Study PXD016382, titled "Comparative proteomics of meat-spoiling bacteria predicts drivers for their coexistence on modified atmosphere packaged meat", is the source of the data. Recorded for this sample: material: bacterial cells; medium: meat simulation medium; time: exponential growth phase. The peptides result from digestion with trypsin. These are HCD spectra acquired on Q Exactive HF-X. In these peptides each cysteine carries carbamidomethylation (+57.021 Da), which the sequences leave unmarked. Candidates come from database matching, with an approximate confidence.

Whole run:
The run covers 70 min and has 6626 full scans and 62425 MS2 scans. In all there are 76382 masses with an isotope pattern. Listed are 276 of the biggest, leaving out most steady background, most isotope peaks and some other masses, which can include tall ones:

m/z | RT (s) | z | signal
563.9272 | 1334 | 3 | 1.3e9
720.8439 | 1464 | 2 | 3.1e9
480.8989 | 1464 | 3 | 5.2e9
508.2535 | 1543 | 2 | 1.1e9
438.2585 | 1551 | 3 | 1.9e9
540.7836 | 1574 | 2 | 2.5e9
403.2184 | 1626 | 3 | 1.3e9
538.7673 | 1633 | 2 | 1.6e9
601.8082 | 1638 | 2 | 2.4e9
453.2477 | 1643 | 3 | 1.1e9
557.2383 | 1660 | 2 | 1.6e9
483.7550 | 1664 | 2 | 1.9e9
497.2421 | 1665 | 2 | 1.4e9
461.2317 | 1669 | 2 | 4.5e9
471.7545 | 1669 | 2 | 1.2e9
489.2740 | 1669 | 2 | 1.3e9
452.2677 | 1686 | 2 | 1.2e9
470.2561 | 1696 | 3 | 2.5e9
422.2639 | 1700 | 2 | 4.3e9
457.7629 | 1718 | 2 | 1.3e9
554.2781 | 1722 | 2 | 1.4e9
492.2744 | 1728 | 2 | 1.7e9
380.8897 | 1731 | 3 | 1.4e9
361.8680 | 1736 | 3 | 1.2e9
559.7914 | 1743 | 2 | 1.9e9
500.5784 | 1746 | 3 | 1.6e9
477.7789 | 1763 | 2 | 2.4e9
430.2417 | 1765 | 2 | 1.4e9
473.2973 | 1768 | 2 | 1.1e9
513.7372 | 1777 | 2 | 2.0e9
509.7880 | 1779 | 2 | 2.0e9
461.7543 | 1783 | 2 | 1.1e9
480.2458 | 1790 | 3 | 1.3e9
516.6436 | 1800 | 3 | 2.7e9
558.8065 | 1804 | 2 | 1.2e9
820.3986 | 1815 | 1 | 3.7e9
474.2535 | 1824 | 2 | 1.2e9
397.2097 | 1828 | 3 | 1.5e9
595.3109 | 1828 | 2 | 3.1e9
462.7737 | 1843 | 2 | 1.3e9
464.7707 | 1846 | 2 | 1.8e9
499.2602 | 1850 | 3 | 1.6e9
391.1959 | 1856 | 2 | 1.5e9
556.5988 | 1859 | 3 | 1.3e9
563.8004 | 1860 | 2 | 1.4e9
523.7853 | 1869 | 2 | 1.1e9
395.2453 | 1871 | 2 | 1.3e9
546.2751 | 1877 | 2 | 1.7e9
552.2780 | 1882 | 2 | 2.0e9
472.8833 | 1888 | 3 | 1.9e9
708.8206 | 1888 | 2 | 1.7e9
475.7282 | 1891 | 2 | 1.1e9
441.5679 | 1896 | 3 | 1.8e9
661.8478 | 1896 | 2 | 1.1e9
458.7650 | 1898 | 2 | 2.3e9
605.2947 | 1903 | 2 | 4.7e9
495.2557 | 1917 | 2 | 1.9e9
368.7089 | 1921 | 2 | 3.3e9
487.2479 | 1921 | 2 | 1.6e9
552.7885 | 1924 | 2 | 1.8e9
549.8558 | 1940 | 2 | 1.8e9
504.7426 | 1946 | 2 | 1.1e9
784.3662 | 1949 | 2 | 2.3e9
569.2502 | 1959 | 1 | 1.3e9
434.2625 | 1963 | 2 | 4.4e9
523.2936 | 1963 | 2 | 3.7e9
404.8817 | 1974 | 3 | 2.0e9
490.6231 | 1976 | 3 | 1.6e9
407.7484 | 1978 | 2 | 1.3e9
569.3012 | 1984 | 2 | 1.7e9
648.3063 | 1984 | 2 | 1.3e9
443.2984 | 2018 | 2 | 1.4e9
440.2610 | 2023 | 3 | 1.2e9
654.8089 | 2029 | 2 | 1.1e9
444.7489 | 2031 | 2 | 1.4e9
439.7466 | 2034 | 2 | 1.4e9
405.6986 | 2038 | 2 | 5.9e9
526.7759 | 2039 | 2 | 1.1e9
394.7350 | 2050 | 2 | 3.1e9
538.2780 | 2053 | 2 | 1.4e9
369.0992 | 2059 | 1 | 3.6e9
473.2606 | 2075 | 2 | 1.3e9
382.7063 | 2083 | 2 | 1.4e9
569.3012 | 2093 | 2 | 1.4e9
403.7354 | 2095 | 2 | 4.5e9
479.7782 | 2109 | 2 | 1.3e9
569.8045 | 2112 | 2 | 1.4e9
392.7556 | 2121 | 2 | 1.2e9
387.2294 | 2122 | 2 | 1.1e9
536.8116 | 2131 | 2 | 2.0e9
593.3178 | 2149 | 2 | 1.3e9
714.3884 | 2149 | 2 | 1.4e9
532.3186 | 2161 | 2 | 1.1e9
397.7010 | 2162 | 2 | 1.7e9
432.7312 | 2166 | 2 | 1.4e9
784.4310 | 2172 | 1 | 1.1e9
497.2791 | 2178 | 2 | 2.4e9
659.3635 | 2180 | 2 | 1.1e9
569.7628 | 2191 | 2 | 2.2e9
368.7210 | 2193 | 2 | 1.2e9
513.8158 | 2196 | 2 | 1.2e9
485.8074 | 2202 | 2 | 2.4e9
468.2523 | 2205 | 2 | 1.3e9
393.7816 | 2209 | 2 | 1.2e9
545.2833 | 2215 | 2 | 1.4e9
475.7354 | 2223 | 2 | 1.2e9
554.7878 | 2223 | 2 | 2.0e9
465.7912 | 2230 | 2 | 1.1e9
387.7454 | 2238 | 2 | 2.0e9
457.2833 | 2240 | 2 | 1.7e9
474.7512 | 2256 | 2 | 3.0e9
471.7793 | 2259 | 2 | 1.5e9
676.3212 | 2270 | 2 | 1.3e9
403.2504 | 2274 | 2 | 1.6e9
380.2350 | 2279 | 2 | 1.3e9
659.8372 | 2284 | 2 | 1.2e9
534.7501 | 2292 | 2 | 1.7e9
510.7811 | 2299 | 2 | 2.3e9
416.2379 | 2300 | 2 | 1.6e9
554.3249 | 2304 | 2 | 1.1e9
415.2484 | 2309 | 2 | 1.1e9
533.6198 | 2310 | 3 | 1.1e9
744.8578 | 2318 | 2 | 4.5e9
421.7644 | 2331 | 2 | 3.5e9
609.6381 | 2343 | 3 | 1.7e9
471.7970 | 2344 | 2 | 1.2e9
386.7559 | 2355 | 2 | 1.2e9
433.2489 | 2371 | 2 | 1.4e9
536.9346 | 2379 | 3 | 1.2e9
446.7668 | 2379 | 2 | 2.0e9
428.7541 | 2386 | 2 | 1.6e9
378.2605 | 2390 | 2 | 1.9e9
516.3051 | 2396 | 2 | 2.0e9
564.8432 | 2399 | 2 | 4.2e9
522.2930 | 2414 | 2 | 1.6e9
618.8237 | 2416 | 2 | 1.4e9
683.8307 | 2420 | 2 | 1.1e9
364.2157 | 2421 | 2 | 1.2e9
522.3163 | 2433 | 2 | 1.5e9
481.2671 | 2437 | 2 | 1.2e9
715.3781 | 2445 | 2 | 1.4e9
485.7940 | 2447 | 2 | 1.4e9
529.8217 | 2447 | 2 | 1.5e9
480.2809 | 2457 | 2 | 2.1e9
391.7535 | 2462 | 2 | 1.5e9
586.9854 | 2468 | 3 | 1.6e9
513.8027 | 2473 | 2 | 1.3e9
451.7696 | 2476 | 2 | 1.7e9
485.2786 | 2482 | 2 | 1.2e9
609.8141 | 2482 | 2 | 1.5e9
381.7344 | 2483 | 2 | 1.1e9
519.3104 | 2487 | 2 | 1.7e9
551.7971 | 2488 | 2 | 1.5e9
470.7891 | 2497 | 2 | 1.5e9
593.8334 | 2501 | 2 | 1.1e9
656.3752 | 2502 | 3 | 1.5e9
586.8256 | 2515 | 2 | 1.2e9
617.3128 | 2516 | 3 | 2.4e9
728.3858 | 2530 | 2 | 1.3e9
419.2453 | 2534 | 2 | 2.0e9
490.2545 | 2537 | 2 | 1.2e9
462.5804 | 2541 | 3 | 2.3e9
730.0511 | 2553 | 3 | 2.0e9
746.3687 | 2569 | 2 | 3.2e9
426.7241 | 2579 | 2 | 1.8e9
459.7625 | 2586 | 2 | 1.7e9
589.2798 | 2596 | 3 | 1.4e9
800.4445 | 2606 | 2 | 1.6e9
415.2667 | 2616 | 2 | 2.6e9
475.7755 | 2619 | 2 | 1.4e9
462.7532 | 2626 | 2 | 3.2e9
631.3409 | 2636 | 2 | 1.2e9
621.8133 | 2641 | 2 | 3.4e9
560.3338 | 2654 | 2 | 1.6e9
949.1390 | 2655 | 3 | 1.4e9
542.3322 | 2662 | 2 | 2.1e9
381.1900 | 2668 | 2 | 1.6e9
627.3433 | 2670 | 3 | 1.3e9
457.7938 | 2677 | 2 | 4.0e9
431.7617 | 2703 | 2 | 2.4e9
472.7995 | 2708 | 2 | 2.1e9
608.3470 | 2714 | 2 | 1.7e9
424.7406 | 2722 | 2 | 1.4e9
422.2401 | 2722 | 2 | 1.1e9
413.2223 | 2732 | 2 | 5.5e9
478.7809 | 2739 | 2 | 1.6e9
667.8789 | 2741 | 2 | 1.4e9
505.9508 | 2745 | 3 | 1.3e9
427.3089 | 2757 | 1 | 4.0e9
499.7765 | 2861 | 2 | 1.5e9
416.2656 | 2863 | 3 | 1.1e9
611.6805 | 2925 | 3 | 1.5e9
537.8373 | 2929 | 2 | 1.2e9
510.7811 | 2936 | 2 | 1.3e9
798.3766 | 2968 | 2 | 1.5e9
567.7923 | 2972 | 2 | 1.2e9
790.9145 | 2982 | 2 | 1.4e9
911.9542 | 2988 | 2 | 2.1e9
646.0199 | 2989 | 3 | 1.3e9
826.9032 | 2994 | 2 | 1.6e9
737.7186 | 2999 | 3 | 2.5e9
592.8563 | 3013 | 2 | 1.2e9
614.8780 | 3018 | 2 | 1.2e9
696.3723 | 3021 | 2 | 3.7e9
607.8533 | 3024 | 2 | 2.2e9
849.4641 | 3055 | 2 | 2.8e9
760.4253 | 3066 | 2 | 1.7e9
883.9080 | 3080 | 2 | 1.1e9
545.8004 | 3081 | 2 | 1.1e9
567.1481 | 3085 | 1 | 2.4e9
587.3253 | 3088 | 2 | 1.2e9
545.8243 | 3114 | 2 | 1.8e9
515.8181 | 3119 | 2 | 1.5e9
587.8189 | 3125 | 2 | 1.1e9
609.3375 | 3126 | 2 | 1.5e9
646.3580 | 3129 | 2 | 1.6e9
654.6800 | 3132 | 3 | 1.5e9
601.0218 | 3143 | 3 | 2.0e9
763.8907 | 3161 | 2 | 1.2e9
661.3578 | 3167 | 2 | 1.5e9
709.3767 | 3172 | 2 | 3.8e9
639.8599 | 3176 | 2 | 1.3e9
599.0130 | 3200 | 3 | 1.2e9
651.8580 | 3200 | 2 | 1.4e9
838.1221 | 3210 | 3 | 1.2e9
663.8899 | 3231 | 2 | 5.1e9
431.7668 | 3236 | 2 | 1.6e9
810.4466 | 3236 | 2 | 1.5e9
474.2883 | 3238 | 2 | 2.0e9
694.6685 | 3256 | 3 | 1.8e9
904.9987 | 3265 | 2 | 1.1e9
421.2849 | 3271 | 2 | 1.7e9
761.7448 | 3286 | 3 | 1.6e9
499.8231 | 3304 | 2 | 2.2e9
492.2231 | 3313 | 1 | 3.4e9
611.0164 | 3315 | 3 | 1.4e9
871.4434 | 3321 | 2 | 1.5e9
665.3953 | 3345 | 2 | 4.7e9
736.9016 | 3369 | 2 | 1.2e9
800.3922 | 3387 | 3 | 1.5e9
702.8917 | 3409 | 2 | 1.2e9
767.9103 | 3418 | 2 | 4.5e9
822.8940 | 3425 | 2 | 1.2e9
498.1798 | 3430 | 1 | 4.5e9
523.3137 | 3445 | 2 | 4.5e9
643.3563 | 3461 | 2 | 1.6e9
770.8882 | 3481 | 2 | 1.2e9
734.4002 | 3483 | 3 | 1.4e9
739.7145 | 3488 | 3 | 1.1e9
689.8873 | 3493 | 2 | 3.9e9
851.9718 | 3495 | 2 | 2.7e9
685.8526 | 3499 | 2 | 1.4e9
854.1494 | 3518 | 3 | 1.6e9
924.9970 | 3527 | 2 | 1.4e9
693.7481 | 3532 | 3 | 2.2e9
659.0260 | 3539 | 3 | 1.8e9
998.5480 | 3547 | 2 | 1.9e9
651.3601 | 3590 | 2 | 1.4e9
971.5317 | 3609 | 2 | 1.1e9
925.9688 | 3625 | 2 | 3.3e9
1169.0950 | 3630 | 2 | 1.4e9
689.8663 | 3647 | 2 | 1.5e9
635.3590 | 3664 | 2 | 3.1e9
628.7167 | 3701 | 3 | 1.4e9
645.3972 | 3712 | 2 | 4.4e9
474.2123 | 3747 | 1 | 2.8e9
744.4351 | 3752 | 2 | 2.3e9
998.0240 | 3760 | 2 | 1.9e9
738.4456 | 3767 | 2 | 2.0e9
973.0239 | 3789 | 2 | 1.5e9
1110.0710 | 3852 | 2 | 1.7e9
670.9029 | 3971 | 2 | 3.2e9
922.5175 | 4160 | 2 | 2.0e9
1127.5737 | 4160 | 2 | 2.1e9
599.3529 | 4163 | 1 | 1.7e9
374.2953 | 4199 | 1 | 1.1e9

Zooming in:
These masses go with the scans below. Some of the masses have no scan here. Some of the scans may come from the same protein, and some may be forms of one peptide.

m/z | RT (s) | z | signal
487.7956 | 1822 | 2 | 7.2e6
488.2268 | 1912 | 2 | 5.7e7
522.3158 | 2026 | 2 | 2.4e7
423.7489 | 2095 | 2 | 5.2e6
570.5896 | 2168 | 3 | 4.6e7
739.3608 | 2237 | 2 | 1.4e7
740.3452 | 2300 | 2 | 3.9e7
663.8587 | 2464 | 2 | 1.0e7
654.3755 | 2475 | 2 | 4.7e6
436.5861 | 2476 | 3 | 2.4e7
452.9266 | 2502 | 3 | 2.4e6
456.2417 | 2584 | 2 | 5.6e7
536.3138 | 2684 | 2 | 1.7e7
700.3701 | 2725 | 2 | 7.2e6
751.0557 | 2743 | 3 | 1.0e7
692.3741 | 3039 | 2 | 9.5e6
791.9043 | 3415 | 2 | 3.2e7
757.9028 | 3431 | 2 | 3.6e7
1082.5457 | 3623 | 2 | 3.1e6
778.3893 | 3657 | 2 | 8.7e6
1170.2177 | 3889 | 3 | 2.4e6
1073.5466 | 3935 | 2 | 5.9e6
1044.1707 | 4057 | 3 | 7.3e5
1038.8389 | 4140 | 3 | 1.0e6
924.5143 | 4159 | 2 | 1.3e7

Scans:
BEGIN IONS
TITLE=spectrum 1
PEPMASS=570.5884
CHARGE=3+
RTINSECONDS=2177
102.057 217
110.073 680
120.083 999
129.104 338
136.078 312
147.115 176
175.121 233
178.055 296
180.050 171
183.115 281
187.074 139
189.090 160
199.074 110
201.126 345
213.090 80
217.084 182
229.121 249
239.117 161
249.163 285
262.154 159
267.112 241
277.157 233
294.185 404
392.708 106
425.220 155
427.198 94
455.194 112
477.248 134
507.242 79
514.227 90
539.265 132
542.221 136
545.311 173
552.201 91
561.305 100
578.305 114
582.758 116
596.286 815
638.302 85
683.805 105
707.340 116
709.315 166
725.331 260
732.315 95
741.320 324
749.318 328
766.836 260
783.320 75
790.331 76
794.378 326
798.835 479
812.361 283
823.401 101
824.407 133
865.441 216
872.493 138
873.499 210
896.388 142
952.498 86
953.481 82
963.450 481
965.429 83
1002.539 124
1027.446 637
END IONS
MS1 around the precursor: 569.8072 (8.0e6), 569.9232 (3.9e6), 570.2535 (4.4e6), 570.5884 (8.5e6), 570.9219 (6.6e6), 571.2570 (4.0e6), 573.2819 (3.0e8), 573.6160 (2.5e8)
Candidate peptides:
1. LDDTTHPFM[Oxidation]ESMNR, 0.98
Peaks accounted for: 120.083 imm F, 110.073 imm H, 1027.446 y8, 963.450 y8-CH4SO, 798.835 y13++, 201.126 a2, 741.320 y12++, 766.836 y13-CH4SO++, 229.121 b2, 175.121 y1, 102.057 imm E, 582.758 y9++, 455.194 internal DTTH, 683.805 y11++, 732.315 y12-H2O++, 514.227 y8++, 507.242 y4, 783.320 y6
Likely interfering peptide: KFDDEGGFSEGNYSR/3 at m/z 569.92, with 262.154 y2, 425.220 y3, 539.265 y4, 596.286 y5, 725.331 y6, 749.318 b7, 812.361 y7, 896.388 b8

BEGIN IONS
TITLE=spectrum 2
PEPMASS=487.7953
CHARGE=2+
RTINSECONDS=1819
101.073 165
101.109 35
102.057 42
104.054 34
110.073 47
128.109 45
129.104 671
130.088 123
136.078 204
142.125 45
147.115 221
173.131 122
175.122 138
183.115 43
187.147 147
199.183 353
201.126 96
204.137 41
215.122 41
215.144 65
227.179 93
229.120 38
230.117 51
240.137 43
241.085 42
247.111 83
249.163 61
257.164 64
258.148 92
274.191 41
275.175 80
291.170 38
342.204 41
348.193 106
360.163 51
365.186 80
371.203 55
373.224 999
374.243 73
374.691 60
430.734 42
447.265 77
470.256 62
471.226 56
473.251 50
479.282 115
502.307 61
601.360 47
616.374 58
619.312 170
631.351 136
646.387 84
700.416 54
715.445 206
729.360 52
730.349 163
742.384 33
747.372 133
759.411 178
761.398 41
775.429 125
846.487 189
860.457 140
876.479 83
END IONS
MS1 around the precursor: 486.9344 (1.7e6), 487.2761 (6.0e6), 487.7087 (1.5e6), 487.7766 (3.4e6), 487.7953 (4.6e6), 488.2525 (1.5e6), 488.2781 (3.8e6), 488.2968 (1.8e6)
Candidate peptides:
1. KMVEIVQK, 0.99
Peaks accounted for: 129.104 y1-H2O, 147.115 y1, 715.445 y6, 846.487 y7, 101.073 imm Q, 130.088 y1-NH3, 479.282 p-NH3++, 258.148 y2-NH3, 275.175 y2, 374.243 y3, 257.164 y2-H2O, 616.374 y5, 700.416 b6, 102.057 imm E, 101.109 a1, 104.054 imm M

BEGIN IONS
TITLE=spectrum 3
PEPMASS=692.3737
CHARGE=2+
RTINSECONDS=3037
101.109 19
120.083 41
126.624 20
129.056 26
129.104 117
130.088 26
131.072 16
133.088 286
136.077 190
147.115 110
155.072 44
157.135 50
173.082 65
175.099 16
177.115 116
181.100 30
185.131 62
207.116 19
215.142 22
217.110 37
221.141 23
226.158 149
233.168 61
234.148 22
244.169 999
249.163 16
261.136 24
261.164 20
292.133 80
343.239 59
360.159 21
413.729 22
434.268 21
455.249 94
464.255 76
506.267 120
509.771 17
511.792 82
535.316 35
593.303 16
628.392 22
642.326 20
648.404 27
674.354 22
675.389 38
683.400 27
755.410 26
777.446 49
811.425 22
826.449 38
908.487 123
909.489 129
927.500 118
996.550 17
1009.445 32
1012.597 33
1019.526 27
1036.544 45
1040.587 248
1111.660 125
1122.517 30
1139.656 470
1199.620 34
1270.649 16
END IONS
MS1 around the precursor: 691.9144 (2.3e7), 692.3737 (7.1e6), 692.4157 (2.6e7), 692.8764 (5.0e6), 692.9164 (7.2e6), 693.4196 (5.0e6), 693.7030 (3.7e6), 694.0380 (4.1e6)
Candidate peptides:
1. LAYQMELTSLSK, 0.99
Peaks accounted for: 136.077 imm Y, 909.489 y8 isotope, 908.487 y8, 129.104 y1-H2O, 147.115 y1, 185.131 b2, 157.135 a2, 777.446 y7, 1036.544 y9, 535.316 y5, 1199.620 y10, 1019.526 y9-NH3, 648.404 y6, 130.088 y1-NH3, 234.148 y2, 434.268 y4, 101.109 imm K, 509.771 y9-H2O++, 1270.649 y11

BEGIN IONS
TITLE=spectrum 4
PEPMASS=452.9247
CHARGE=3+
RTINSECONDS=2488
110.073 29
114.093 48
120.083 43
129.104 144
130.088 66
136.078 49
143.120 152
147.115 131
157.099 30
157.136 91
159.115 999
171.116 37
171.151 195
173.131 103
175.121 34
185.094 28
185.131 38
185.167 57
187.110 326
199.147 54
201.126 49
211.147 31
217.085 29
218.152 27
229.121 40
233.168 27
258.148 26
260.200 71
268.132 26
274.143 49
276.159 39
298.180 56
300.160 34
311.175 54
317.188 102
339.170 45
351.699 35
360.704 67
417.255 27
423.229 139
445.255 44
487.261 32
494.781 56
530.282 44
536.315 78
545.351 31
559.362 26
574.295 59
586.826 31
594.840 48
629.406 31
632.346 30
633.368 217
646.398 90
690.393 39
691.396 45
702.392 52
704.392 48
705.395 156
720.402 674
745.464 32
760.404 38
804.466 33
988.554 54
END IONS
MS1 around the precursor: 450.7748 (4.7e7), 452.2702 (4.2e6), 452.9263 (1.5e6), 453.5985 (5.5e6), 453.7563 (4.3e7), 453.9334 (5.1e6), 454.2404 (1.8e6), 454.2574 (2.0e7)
Candidate peptides:
1. ALIDAIQAEKER, 0.90
Peaks accounted for: 157.136 a2, 530.282 y9++, 760.404 y6, 185.131 b2, 175.121 y1, 586.826 y10++, 632.346 y5
Likely interfering peptide: SVSPLFEK/2 at m/z 453.76, with 147.115 y1, 187.110 b2, 274.143 b3, 276.159 y2, 423.229 y3, 536.315 y4, 633.368 y5, 720.402 y6

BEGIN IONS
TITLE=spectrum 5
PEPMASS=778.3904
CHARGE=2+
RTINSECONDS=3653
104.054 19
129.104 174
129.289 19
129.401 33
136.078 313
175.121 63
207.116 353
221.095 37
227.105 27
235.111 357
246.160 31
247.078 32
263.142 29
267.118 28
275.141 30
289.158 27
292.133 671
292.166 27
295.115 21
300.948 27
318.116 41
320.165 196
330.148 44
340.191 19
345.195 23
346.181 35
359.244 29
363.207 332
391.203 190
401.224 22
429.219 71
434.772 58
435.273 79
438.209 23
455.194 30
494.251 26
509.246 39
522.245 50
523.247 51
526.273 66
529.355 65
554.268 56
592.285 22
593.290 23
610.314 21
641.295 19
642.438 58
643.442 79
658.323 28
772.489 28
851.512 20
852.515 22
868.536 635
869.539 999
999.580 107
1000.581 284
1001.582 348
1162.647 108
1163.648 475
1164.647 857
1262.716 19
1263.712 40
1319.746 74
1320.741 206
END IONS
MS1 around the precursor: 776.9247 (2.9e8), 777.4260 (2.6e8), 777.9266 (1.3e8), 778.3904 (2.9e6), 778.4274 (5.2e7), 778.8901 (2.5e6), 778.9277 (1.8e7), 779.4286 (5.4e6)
Candidate peptides:
1. MDAATAEMVFSAIAK, 0.60
Peaks accounted for: 129.104 y1-H2O, 318.116 b3, 247.078 b2, 104.054 imm M

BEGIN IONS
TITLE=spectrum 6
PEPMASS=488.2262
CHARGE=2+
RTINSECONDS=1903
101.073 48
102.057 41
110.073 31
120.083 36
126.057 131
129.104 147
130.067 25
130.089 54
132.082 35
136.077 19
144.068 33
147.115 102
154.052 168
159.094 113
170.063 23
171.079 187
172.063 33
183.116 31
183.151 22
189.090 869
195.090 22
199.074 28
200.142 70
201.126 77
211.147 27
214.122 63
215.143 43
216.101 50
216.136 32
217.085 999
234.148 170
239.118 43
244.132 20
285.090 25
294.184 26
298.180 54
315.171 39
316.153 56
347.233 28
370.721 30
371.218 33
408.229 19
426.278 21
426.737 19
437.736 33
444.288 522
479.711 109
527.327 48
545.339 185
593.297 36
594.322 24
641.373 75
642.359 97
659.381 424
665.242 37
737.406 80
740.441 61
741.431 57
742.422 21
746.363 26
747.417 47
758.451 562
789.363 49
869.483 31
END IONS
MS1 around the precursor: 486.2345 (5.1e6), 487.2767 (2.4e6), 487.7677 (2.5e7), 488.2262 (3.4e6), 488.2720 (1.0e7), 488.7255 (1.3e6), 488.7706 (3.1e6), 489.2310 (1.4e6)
Candidate peptides:
1. WDEHNFK, 0.90
Peaks accounted for: 159.094 imm W, 479.711 p-NH3++, 147.115 y1, 130.089 y1-NH3, 789.363 y6, 665.242 b5-NH3, 120.083 imm F, 110.073 imm H, 294.184 y2, 408.229 y3

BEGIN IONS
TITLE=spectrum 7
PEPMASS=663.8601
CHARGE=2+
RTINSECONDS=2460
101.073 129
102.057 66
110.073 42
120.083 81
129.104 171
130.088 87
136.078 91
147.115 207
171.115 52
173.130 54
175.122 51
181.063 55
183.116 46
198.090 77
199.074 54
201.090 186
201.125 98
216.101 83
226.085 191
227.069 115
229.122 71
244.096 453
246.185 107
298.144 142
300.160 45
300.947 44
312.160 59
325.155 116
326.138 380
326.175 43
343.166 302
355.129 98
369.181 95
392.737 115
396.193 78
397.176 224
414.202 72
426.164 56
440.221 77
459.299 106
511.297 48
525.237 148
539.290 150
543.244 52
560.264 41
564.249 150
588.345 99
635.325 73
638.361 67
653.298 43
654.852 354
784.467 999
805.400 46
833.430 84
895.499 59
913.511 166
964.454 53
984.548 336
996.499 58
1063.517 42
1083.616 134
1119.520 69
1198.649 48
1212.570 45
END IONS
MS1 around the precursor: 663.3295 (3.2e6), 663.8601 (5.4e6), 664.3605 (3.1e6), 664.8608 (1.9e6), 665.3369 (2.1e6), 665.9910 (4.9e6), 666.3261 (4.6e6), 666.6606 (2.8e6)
Candidate peptides:
1. QDVAEPVENVVK, 0.99
Peaks accounted for: 784.467 y7, 244.096 b2, 326.138 b3-NH3, 654.852 p-H2O++, 984.548 y9, 343.166 b3, 397.176 b4-NH3, 147.115 y1, 226.085 b2-H2O, 201.090 internal AE, 129.104 y1-H2O, 913.511 y8, 539.290 internal PVENV, 525.237 b5-H2O, 298.144 internal AEP, 1083.616 y10, 101.073 a1, 325.155 b3-H2O, 392.737 y7++, 227.069 b2-NH3, 246.185 y2, 459.299 y4, 588.345 y5, 201.125 internal VE-CO, 130.088 y1-NH3, 216.101 a2, 396.193 b4-H2O, 440.221 internal PVEN, 414.202 b4, 229.122 internal VE, 638.361 internal PVENVV, 102.057 imm E, 895.499 y8-H2O, 964.454 b9-H2O, 171.115 internal VA, 543.244 b5, 1198.649 y11, 300.160 internal VAE, 326.175 internal EPV, 1063.517 b10-H2O

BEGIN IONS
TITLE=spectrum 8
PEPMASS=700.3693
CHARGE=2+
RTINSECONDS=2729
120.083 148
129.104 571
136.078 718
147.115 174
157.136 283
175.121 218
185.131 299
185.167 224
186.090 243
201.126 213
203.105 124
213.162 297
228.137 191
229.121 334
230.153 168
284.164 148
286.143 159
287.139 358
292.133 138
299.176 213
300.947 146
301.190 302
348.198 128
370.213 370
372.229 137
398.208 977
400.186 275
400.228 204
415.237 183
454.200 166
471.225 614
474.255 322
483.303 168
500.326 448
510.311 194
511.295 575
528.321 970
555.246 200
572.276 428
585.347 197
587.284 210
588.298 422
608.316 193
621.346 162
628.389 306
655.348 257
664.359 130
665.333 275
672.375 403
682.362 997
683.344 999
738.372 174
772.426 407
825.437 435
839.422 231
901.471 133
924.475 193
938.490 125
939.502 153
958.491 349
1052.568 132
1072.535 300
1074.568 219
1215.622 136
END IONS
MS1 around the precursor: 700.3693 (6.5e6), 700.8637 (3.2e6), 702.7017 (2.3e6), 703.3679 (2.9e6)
Compared with scan 3, this peptide measures about 15.99 Da heavier. Recurring here: that scan's b2 and y1. Moved by the same mass: scan 3's y8 to 924.475.
Candidate peptides:
1. LAYQM[Oxidation]ELTSLSK, 0.90
Peaks accounted for: 136.078 imm Y, 185.131 b2, 157.136 a2, 924.475 y8, 147.115 y1, 348.198 b3

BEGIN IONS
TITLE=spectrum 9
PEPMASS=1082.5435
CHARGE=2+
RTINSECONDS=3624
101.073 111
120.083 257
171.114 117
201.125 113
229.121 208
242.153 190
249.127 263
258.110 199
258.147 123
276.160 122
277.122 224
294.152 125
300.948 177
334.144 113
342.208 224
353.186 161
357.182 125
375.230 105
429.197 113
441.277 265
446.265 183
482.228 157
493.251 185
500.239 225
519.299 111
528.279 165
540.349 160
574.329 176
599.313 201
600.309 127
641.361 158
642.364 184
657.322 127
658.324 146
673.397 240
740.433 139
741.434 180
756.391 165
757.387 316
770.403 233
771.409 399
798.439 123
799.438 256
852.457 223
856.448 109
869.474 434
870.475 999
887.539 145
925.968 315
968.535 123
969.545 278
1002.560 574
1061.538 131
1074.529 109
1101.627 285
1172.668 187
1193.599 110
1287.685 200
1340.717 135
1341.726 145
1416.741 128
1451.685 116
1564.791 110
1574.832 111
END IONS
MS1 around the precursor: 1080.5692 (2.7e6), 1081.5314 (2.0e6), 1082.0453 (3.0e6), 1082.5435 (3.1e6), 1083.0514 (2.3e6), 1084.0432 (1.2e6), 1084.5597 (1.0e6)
Candidate peptides:
1. EIQEVIEESLEQELAQM[Oxidation]K via the M+2 peak, 0.25
2. LKNGDIVEVM[Oxidation]TSPNSFGPSR, 0.10
3. EIQEVIEESLEQ[Deamidated]ELAQM[Oxidation]K via the M+1 peak, 0.05
Peaks accounted for under the best match: 500.239 b4, 277.122 y2-NH3, 599.313 b5, 493.251 y4, 353.186 b3-H2O, 482.228 b4-H2O, 294.152 y2

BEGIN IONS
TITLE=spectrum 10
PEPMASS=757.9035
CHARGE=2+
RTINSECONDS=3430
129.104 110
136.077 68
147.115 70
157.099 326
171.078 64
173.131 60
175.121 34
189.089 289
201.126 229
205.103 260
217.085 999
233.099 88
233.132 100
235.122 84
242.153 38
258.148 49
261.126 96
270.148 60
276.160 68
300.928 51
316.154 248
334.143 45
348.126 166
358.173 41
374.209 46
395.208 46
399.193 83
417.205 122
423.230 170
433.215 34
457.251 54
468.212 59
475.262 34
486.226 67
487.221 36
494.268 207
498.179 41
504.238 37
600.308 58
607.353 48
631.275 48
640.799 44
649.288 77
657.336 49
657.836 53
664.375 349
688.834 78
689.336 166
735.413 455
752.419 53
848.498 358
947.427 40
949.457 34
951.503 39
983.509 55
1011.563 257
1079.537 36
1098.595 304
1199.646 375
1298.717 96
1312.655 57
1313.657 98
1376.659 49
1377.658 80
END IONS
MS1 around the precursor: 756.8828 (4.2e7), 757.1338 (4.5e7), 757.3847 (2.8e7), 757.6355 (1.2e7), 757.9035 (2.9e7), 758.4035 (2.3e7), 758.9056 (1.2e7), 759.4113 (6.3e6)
Candidate peptides:
1. SEVTSYIAGLAFEK, 0.99
Peaks accounted for: 217.085 b2, 735.413 y7, 1199.646 y11, 848.498 y8, 664.375 y6, 1098.595 y10, 189.089 a2, 1011.563 y9, 316.154 b3, 201.126 internal VT, 494.268 y4, 423.230 y3, 417.205 b4, 129.104 y1-H2O, 1298.717 y12, 399.193 b4-H2O, 649.288 b6-H2O, 147.115 y1, 276.160 y2, 136.077 imm Y, 486.226 b5-H2O, 173.131 internal VT-CO, 258.148 y2-H2O, 607.353 y5, 242.153 internal IAG, 504.238 b5

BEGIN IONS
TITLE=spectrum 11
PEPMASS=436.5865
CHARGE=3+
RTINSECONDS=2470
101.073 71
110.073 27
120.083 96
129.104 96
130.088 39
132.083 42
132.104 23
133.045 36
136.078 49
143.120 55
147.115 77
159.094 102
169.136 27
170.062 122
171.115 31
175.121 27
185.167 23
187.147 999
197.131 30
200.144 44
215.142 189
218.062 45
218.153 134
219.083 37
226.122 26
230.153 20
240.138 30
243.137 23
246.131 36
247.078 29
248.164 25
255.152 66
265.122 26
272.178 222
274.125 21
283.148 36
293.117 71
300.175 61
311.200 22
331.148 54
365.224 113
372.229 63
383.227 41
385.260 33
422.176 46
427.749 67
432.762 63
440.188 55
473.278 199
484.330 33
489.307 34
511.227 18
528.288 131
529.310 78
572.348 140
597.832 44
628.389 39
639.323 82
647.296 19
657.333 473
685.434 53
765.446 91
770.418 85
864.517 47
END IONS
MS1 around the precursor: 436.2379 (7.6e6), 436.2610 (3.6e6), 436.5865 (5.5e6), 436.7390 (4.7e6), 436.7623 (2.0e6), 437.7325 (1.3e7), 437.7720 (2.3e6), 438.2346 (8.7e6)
Candidate peptides:
1. LGCLVGSHVIPR, 0.90
Peaks accounted for: 272.178 y2, 765.446 y7, 255.152 y2-NH3, 432.762 y8++, 143.120 a2, 331.148 b3, 864.517 y8, 597.832 y11++, 383.227 y7++, 133.045 imm C(cam), 489.307 y9++, 484.330 y4, 385.260 y3, 171.115 b2, 175.121 y1, 110.073 imm H, 311.200 y5++
Likely interfering peptide: TLEYFAK/2 at m/z 436.24, with 147.115 y1, 215.142 b2, 218.153 y2, 365.224 y3, 528.288 y4, 657.333 y5, 770.418 y6

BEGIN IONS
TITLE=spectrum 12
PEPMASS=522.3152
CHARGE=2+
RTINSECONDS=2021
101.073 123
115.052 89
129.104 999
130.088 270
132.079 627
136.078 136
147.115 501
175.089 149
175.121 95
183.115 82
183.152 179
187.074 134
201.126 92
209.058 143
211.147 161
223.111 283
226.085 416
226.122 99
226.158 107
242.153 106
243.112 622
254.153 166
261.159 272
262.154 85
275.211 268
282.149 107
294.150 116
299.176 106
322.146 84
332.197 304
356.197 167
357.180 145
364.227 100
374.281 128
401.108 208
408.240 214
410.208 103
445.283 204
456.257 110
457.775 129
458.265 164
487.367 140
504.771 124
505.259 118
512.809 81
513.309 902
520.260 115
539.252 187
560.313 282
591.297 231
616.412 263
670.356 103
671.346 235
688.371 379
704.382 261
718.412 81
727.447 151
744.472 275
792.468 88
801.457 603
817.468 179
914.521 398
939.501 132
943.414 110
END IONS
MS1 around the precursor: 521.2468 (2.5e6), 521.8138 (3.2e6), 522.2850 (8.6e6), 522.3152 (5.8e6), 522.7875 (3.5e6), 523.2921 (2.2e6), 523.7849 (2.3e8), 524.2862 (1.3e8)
Candidate peptides:
1. EGIQEIVKK, 0.99
Peaks accounted for: 129.104 y1-H2O, 513.309 p-H2O++, 147.115 y1, 744.472 y6, 130.088 y1-NH3, 275.211 y2, 616.412 y5, 539.252 b5-H2O, 727.447 y6-NH3, 487.367 y4, 187.074 b2, 374.281 y3, 101.073 imm Q, 282.149 b3-H2O, 299.176 internal GIQ, 410.208 b4-H2O, 670.356 b6, 364.227 y6-NH3++
Likely interfering peptide: NQLQDIANK/2 at m/z 522.29, with 243.112 b2, 261.159 y2, 332.197 y3, 356.197 b3, 445.283 y4, 560.313 y5, 688.371 y6, 801.457 y7

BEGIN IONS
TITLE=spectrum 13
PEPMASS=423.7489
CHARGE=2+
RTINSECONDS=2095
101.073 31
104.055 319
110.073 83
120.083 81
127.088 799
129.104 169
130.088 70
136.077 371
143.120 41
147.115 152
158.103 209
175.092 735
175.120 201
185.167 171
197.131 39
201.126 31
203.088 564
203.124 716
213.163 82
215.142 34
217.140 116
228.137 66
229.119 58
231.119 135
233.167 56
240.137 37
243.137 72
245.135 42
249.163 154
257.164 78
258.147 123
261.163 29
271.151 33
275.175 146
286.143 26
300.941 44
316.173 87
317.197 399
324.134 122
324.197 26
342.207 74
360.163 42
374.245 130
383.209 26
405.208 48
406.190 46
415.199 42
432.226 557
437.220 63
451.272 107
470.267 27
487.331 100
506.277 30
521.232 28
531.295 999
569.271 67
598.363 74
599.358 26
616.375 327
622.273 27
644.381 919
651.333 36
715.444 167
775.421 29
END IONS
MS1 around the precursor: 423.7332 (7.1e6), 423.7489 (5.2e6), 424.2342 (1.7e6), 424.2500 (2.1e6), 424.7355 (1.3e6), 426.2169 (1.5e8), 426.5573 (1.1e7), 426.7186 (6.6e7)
Against scan 2, the neutral mass is about 128.09 Da lighter. Recurring here: scan 2's y1, y2, y3, y5 and y6.
Candidate peptides:
1. MVEIVQK, 0.99
Peaks accounted for: 203.124 a2, 616.375 y5, 104.055 imm M, 129.104 y1-H2O, 715.444 y6, 147.115 y1, 275.175 y2, 231.119 b2, 374.245 y3, 258.147 y2-NH3, 487.331 y4, 257.164 y2-H2O, 598.363 y5-H2O, 342.207 internal VEI, 130.088 y1-NH3, 360.163 b3, 101.073 imm Q, 470.267 internal EIVQ, 324.197 internal VEI-H2O

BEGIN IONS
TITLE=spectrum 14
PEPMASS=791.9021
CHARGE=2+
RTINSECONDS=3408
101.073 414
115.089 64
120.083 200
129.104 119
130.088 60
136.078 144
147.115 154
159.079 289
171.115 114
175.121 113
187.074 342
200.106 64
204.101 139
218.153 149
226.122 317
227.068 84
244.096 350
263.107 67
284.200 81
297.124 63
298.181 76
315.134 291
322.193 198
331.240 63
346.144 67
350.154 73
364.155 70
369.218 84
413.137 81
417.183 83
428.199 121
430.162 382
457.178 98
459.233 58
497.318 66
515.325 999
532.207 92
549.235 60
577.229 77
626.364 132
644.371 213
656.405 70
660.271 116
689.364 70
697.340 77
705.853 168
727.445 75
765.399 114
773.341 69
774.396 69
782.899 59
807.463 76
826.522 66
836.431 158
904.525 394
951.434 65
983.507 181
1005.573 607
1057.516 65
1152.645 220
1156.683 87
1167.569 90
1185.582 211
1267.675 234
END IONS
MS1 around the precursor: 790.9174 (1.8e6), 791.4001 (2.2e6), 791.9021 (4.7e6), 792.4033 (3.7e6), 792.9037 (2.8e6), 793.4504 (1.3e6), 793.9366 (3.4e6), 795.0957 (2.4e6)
Candidate peptides:
1. DAQDFTIFEPSLAK via the M+1 peak, 0.99
Peaks accounted for: 515.325 y5, 1005.573 y9, 101.073 imm Q, 904.525 y8, 430.162 b4, 244.096 internal QD, 187.074 b2, 315.134 b3, 159.079 a2, 1267.675 y11, 1152.645 y10, 644.371 y6, 120.083 imm F, 147.115 y1, 218.153 y2, 626.364 y6-H2O, 129.104 y1-H2O, 660.271 b6-H2O, 369.218 internal PSLA, 413.137 b4-NH3, 577.229 b5, 298.181 internal PSL, 364.155 internal DFT, 689.364 y12-H2O++, 346.144 internal DFT-H2O, 263.107 internal DF, 497.318 y5-H2O, 200.106 internal AQ, 297.124 b3-H2O, 331.240 y3, 130.088 y1-NH3, 549.235 a5

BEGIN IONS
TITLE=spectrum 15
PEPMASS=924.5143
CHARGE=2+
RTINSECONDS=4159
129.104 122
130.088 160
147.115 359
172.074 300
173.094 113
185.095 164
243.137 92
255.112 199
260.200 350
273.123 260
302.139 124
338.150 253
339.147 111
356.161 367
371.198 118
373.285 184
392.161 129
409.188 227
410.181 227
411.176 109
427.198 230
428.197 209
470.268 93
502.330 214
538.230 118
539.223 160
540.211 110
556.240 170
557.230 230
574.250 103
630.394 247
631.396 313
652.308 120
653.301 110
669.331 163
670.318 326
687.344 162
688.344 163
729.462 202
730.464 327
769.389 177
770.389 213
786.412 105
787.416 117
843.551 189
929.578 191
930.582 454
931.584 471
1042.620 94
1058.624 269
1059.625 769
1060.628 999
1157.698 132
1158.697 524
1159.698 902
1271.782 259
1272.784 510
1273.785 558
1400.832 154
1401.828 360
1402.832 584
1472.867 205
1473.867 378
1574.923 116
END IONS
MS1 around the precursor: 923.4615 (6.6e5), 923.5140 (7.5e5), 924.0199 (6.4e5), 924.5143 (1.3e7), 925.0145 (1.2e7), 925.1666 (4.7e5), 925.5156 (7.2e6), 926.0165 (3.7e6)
Candidate peptides: no confident match

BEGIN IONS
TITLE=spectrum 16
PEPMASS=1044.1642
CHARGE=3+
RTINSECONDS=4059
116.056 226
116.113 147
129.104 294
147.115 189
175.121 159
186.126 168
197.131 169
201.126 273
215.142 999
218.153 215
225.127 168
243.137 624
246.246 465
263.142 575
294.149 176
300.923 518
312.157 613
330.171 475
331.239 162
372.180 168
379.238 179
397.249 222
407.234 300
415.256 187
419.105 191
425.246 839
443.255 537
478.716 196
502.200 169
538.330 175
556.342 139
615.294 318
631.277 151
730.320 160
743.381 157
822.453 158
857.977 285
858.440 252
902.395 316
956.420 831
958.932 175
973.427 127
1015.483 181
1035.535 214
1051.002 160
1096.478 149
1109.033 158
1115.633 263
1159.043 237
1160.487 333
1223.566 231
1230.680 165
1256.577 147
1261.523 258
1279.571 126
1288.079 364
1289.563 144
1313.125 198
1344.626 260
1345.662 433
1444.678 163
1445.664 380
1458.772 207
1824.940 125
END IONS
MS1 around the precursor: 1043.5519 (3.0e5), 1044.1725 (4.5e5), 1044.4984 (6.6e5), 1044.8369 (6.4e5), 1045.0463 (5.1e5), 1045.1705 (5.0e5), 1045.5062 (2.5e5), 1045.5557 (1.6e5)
Candidate peptides:
1. EISLLEETDALLGWDALTGM[Oxidation]PEDSSEHR, 0.90
Peaks accounted for: 215.142 a2, 425.246 b4-H2O, 956.420 y8, 243.137 b2, 312.157 b3-H2O, 443.255 b4, 330.171 b3, 1445.664 y13, 1288.079 y23++, 1160.487 y10, 615.294 y5, 902.395 y16++, 201.126 internal IS, 1344.626 y24++, 1261.523 y11, 1159.043 y21++, 1223.566 y22++, 478.716 y8++, 1015.483 y18++, 538.330 b5-H2O, 958.932 y17++, 225.127 b2-H2O, 372.180 internal LEE, 1444.678 y26++, 1051.002 y19++, 730.320 y6, 175.121 y1, 631.277 y11++, 1096.478 y10-CH4SO, 556.342 b5, 1279.571 y23-NH3++

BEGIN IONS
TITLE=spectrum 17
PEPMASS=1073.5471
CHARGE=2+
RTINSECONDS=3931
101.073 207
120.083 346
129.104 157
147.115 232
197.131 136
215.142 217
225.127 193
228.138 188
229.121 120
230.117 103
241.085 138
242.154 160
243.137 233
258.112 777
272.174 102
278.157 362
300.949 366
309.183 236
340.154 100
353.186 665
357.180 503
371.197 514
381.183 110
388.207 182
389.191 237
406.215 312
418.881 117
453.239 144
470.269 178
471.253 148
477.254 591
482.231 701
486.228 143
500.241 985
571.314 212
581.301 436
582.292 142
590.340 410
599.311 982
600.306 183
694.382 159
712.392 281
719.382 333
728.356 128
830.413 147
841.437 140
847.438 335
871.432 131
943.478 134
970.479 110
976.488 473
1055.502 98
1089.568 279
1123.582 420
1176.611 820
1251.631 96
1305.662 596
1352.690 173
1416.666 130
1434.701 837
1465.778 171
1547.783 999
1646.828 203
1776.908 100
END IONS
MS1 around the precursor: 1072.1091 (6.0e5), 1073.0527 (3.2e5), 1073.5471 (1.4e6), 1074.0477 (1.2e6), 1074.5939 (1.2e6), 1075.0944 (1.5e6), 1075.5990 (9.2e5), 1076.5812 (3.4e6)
Candidate peptides:
1. EIQEVIEESLEQELAQMK, 0.99
Peaks accounted for: 1547.783 y13, 500.241 b4, 599.311 b5, 1434.701 y12, 1176.611 y10, 258.112 internal QE, 482.231 b4-H2O, 353.186 b3-H2O, 1305.662 y11, 477.254 y4, 371.197 b3, 357.180 internal QEV, 976.488 y8, 581.301 b5-H2O, 590.340 y5, 278.157 y2, 847.438 y7, 719.382 y6, 406.215 y3, 712.392 b6, 1089.568 y9, 389.191 y3-NH3, 243.137 b2, 147.115 y1, 215.142 a2, 571.314 a5, 101.073 imm Q, 1646.828 y14, 225.127 b2-H2O, 388.207 y3-H2O, 470.269 internal IQEV, 242.154 internal IQ, 694.382 b6-H2O, 129.104 y1-H2O, 471.253 internal EVIE, 830.413 y7-NH3, 582.292 b5-NH3, 841.437 b7, 943.478 y16-H2O++, 1416.666 y12-H2O, 229.121 internal EV, 970.479 b8, 230.117 internal QE-CO

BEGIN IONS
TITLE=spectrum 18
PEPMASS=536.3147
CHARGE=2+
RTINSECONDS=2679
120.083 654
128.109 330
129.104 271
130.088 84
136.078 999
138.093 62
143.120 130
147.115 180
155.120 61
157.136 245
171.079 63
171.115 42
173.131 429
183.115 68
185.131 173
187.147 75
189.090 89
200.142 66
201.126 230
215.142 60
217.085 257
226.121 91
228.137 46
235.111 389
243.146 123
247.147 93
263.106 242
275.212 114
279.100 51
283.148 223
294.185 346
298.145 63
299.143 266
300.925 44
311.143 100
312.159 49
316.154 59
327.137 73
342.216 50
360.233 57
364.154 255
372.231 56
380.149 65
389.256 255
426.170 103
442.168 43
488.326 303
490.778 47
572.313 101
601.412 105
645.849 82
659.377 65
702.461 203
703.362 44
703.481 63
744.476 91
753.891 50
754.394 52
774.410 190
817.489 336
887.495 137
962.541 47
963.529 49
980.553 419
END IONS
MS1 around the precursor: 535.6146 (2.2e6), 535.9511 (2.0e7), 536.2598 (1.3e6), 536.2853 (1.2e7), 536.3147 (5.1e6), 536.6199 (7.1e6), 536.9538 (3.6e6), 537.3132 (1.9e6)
Candidate peptides:
1. ALIDAIQAEK, 0.90
Peaks accounted for: 129.104 y1-H2O, 157.136 a2, 774.410 y7, 147.115 y1, 185.131 b2, 887.495 y8, 130.088 y1-NH3, 659.377 y6

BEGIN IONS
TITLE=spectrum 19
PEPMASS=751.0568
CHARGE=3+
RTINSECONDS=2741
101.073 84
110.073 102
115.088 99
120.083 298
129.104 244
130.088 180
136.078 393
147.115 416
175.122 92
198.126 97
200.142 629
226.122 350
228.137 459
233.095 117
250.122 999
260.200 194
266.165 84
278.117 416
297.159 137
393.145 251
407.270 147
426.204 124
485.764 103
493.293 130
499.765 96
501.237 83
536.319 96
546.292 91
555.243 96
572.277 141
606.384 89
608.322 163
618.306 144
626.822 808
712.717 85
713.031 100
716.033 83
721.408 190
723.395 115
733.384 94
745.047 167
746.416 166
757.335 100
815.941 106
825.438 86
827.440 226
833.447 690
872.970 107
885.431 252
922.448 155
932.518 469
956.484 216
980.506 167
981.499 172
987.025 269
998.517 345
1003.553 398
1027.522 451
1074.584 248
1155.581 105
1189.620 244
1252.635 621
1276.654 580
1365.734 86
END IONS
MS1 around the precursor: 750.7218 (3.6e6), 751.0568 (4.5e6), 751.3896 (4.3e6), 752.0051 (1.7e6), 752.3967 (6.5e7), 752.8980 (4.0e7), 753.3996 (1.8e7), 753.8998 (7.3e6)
Candidate peptides:
1. NYDLNHKIPQAEYQEFIK via the M+1 peak, 0.99
Peaks accounted for: 250.122 a2, 626.822 y10++, 200.142 internal LN-CO, 1252.635 y10, 1276.654 b11-H2O, 228.137 internal LN, 1027.522 y8, 147.115 y1, 278.117 b2, 136.078 imm Y, 226.122 internal PQ, 998.517 b8, 120.083 imm F, 987.025 y16++, 885.431 b7, 393.145 b3, 129.104 y1-H2O, 827.440 y6, 956.484 y7, 260.200 y2, 130.088 y1-NH3, 981.499 b8-NH3, 745.047 p-NH3+++, 980.506 b8-H2O, 922.448 b15++, 407.270 y3, 618.306 y10-NH3++, 297.159 internal PQA, 493.293 internal LNHK, 426.204 internal PQAE, 872.970 y14++, 815.941 y13++, 1155.581 y9, 110.073 imm H, 757.335 b6, 198.126 internal PQ-CO, 536.319 y4, 499.765 b8++, 266.165 internal HK, 101.073 imm Q

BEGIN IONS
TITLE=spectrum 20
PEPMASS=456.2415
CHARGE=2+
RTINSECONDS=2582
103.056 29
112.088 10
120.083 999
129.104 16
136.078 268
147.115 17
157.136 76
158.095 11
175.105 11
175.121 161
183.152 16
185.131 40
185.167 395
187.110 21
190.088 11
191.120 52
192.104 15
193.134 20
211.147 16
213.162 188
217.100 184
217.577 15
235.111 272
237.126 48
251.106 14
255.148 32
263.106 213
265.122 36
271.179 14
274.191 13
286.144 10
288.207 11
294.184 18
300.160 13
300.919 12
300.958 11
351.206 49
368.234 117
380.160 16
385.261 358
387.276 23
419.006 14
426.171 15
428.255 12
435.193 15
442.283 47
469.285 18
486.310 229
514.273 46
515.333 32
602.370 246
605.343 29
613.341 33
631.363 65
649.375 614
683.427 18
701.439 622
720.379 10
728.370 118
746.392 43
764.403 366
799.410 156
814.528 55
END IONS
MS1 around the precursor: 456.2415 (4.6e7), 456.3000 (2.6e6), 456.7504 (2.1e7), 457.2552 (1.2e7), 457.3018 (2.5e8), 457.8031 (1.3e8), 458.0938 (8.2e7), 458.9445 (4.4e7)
Candidate peptides:
1. FDYTPLR, 0.99
Peaks accounted for: 120.083 imm F, 649.375 y5, 764.403 y6, 385.261 y3, 235.111 a2, 136.078 imm Y, 486.310 y4, 263.106 b2, 175.121 y1, 368.234 y3-NH3, 631.363 y5-H2O, 237.126 internal YT-CO, 746.392 y6-H2O, 265.122 internal YT, 469.285 y4-NH3, 211.147 internal PL, 183.152 internal PL-CO, 426.171 b3, 271.179 y2-NH3, 158.095 y1-NH3, 288.207 y2, 112.088 imm R-NH3
Likely interfering peptide: IADVYGFK/2 at m/z 456.75, with 147.115 y1, 185.131 b2, 294.184 y2, 300.160 b3, 351.206 y3, 514.273 y4, 613.341 y5, 728.370 y6, 799.410 y7

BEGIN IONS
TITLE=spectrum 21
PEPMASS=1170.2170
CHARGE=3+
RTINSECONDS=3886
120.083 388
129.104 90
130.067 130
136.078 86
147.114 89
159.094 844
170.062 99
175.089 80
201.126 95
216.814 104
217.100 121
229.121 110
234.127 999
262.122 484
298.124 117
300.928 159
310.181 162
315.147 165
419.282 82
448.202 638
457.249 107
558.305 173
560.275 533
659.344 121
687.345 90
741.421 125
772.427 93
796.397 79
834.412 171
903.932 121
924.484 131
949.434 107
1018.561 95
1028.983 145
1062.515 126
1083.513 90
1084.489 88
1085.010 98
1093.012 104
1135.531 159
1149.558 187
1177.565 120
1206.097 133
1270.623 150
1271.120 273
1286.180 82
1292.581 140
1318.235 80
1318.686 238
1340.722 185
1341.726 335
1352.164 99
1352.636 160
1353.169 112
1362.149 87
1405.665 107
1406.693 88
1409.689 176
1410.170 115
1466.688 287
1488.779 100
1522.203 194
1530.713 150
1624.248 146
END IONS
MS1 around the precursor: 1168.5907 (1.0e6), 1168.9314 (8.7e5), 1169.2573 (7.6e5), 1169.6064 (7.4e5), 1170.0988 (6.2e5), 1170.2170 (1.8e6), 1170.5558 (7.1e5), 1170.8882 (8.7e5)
Candidate peptides:
1. NFWQDNYELLQSYSEGKLDDIDFETFYK via the M+1 peak, 0.90
Peaks accounted for: 234.127 a2, 159.094 imm W, 448.202 b3, 262.122 b2, 120.083 imm F, 1466.688 y24++, 1271.120 y21++ isotope, 1522.203 y25-NH3++, 1149.558 y19++, 834.412 y6, 315.147 internal WQ, 310.181 y2, 1270.623 y21++, 1530.713 y25++, 1028.983 y17++, 1292.581 y10, 1206.097 y20++, 1062.515 y8, 903.932 y15++, 1177.565 y9, 229.121 internal LD, 949.434 y7, 1405.665 y11, 457.249 y3, 1093.012 y18++, 1352.164 y22++, 201.126 internal LD-CO, 129.104 y1-H2O, 687.345 y5, 147.114 y1, 1084.489 y18-NH3++, 136.078 imm Y

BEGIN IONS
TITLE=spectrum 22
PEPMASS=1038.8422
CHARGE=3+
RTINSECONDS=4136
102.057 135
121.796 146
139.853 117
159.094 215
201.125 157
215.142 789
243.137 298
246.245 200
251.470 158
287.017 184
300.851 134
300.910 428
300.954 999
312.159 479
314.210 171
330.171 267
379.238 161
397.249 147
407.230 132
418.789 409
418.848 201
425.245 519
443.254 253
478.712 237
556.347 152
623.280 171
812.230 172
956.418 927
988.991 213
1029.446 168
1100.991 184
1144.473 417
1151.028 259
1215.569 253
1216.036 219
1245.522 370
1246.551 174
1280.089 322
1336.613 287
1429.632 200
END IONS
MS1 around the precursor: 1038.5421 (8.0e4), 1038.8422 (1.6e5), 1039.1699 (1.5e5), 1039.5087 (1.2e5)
Compared with scan 16, the neutral mass is about 15.97 Da lighter. The peaks in common include scan 16's b2, b3, b4, b5, y8 and y8++. Moved by the same mass, divided by the ion's charge: that scan's y11++ to 623.280, y22++ to 1215.569, y23++ to 1280.089.
Candidate peptides:
1. EISLLEETDALLGWDALTGMPEDSSEHR, 0.90
Peaks accounted for: 956.418 y8, 215.142 a2, 425.245 b4-H2O, 312.159 b3-H2O, 1144.473 y10, 1245.522 y11, 1280.089 y23++, 243.137 b2, 1336.613 y24++, 330.171 b3, 1151.028 y21++, 1215.569 y22++, 443.254 b4, 478.712 y8++, 159.094 imm W, 1429.632 y13, 623.280 y11++, 314.210 internal ISL, 201.125 internal IS, 556.347 b5, 102.057 a1

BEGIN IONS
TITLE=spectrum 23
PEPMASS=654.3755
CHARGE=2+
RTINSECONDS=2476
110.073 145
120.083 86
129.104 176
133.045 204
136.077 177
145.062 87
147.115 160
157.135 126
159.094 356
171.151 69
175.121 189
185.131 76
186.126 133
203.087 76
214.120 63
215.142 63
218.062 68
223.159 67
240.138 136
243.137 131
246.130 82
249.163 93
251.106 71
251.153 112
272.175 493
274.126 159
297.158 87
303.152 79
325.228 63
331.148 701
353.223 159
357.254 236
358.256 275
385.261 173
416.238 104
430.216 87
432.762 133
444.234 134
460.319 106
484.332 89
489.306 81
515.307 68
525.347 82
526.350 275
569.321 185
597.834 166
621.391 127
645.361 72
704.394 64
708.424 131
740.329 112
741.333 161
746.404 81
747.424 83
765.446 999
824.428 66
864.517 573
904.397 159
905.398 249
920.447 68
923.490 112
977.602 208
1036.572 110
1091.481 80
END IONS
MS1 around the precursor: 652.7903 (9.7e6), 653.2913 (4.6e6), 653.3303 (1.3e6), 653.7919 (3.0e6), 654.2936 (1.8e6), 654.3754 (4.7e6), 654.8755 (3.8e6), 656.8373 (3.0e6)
Same neutral mass as scan 11, at another charge and at about the same time. Recurring here: that scan's y2, y3, y4, y7, y8, y8++, y9++ and y11++.
Candidate peptides:
1. LGCLVGSHVIPR, 0.99
Peaks accounted for: 765.446 y7, 331.148 b3, 864.517 y8, 272.175 y2, 977.602 y9, 133.045 imm C(cam), 175.121 y1, 569.321 y10++, 385.261 y3, 597.834 y11++, 274.126 internal CL, 110.073 imm H, 444.234 b4, 432.762 y8++, 708.424 y6, 621.391 y5, 923.490 b9, 1036.572 b10, 416.238 a4, 484.332 y4, 145.062 internal GS, 430.216 internal GCLV, 246.130 internal CL-CO, 489.306 y9++, 303.152 a3, 218.062 internal GC

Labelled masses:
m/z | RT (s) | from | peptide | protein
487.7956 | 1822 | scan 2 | KMVEIVQK | Metal-dependent carboxypeptidase (A0AAW9K7C6)
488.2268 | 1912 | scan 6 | WDEHNFK | Metal-dependent carboxypeptidase (A0AAW9K7C6)
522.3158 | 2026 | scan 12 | EGIQEIVKK | Metal-dependent carboxypeptidase (A0AAW9K7C6)
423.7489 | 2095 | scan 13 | MVEIVQK | Metal-dependent carboxypeptidase (A0AAW9K7C6)
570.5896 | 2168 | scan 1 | LDDTTHPFM[Oxidation]ESMNR | Metal-dependent carboxypeptidase (A0AAW9K7C6)
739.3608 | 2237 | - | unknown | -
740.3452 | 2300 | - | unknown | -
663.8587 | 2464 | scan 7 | QDVAEPVENVVK | BMC domain-containing protein (A0AAW9K267)
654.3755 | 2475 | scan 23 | LGCLVGSHVIPR | BMC domain-containing protein (A0AAW9K267)
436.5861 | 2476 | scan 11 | LGCLVGSHVIPR | BMC domain-containing protein (A0AAW9K267)
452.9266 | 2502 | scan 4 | ALIDAIQAEKER | BMC domain-containing protein (A0AAW9K267)
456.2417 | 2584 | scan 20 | FDYTPLR | Metal-dependent carboxypeptidase (A0AAW9K7C6)
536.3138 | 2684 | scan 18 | ALIDAIQAEK | BMC domain-containing protein (A0AAW9K267)
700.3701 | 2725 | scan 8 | LAYQM[Oxidation]ELTSLSK | BMC domain-containing protein (A0AAW9K267)
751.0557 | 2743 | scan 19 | NYDLNHKIPQAEYQEFIK via the M+1 peak | Metal-dependent carboxypeptidase (A0AAW9K7C6)
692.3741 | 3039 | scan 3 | LAYQMELTSLSK | BMC domain-containing protein (A0AAW9K267)
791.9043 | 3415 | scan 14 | DAQDFTIFEPSLAK via the M+1 peak | Metal-dependent carboxypeptidase (A0AAW9K7C6)
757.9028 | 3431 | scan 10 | SEVTSYIAGLAFEK | Metal-dependent carboxypeptidase (A0AAW9K7C6)
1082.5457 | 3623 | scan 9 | EIQEVIEESLEQELAQM[Oxidation]K via the M+2 peak (only a guess) | BMC domain-containing protein (A0AAW9K267), if the peptide is right
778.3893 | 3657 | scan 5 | MDAATAEMVFSAIAK (uncertain) | BMC domain-containing protein (A0AAW9K267), if the peptide is right
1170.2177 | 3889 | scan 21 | NFWQDNYELLQSYSEGKLDDIDFETFYK via the M+1 peak | Metal-dependent carboxypeptidase (A0AAW9K7C6)
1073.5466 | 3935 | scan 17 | EIQEVIEESLEQELAQMK | BMC domain-containing protein (A0AAW9K267)
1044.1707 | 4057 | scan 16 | EISLLEETDALLGWDALTGM[Oxidation]PEDSSEHR | Metal-dependent carboxypeptidase (A0AAW9K7C6)
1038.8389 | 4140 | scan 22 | EISLLEETDALLGWDALTGMPEDSSEHR | Metal-dependent carboxypeptidase (A0AAW9K7C6)
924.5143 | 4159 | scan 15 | unknown | -

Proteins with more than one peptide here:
- Scans 1, 2, 6, 10, 12, 13, 14, 16, 19, 20, 21 and 22: 11 peptides of Metal-dependent carboxypeptidase (RAK27_17710, A0AAW9K7C6). These scans cover residues 17-58, 84-109, 123-136, 181-189, 231-244, 253-259, 282-288 and 312-339 of its 502 residues.
- Scans 3, 4, 7, 8, 11, 17, 18 and 23: 6 peptides of BMC domain-containing protein (RAK27_04070, A0AAW9K267). These scans cover residues 68-79, 95-106, 123-140, 147-158 and 168-179 of its 182 residues. Scans 5 and 9 may belong here too.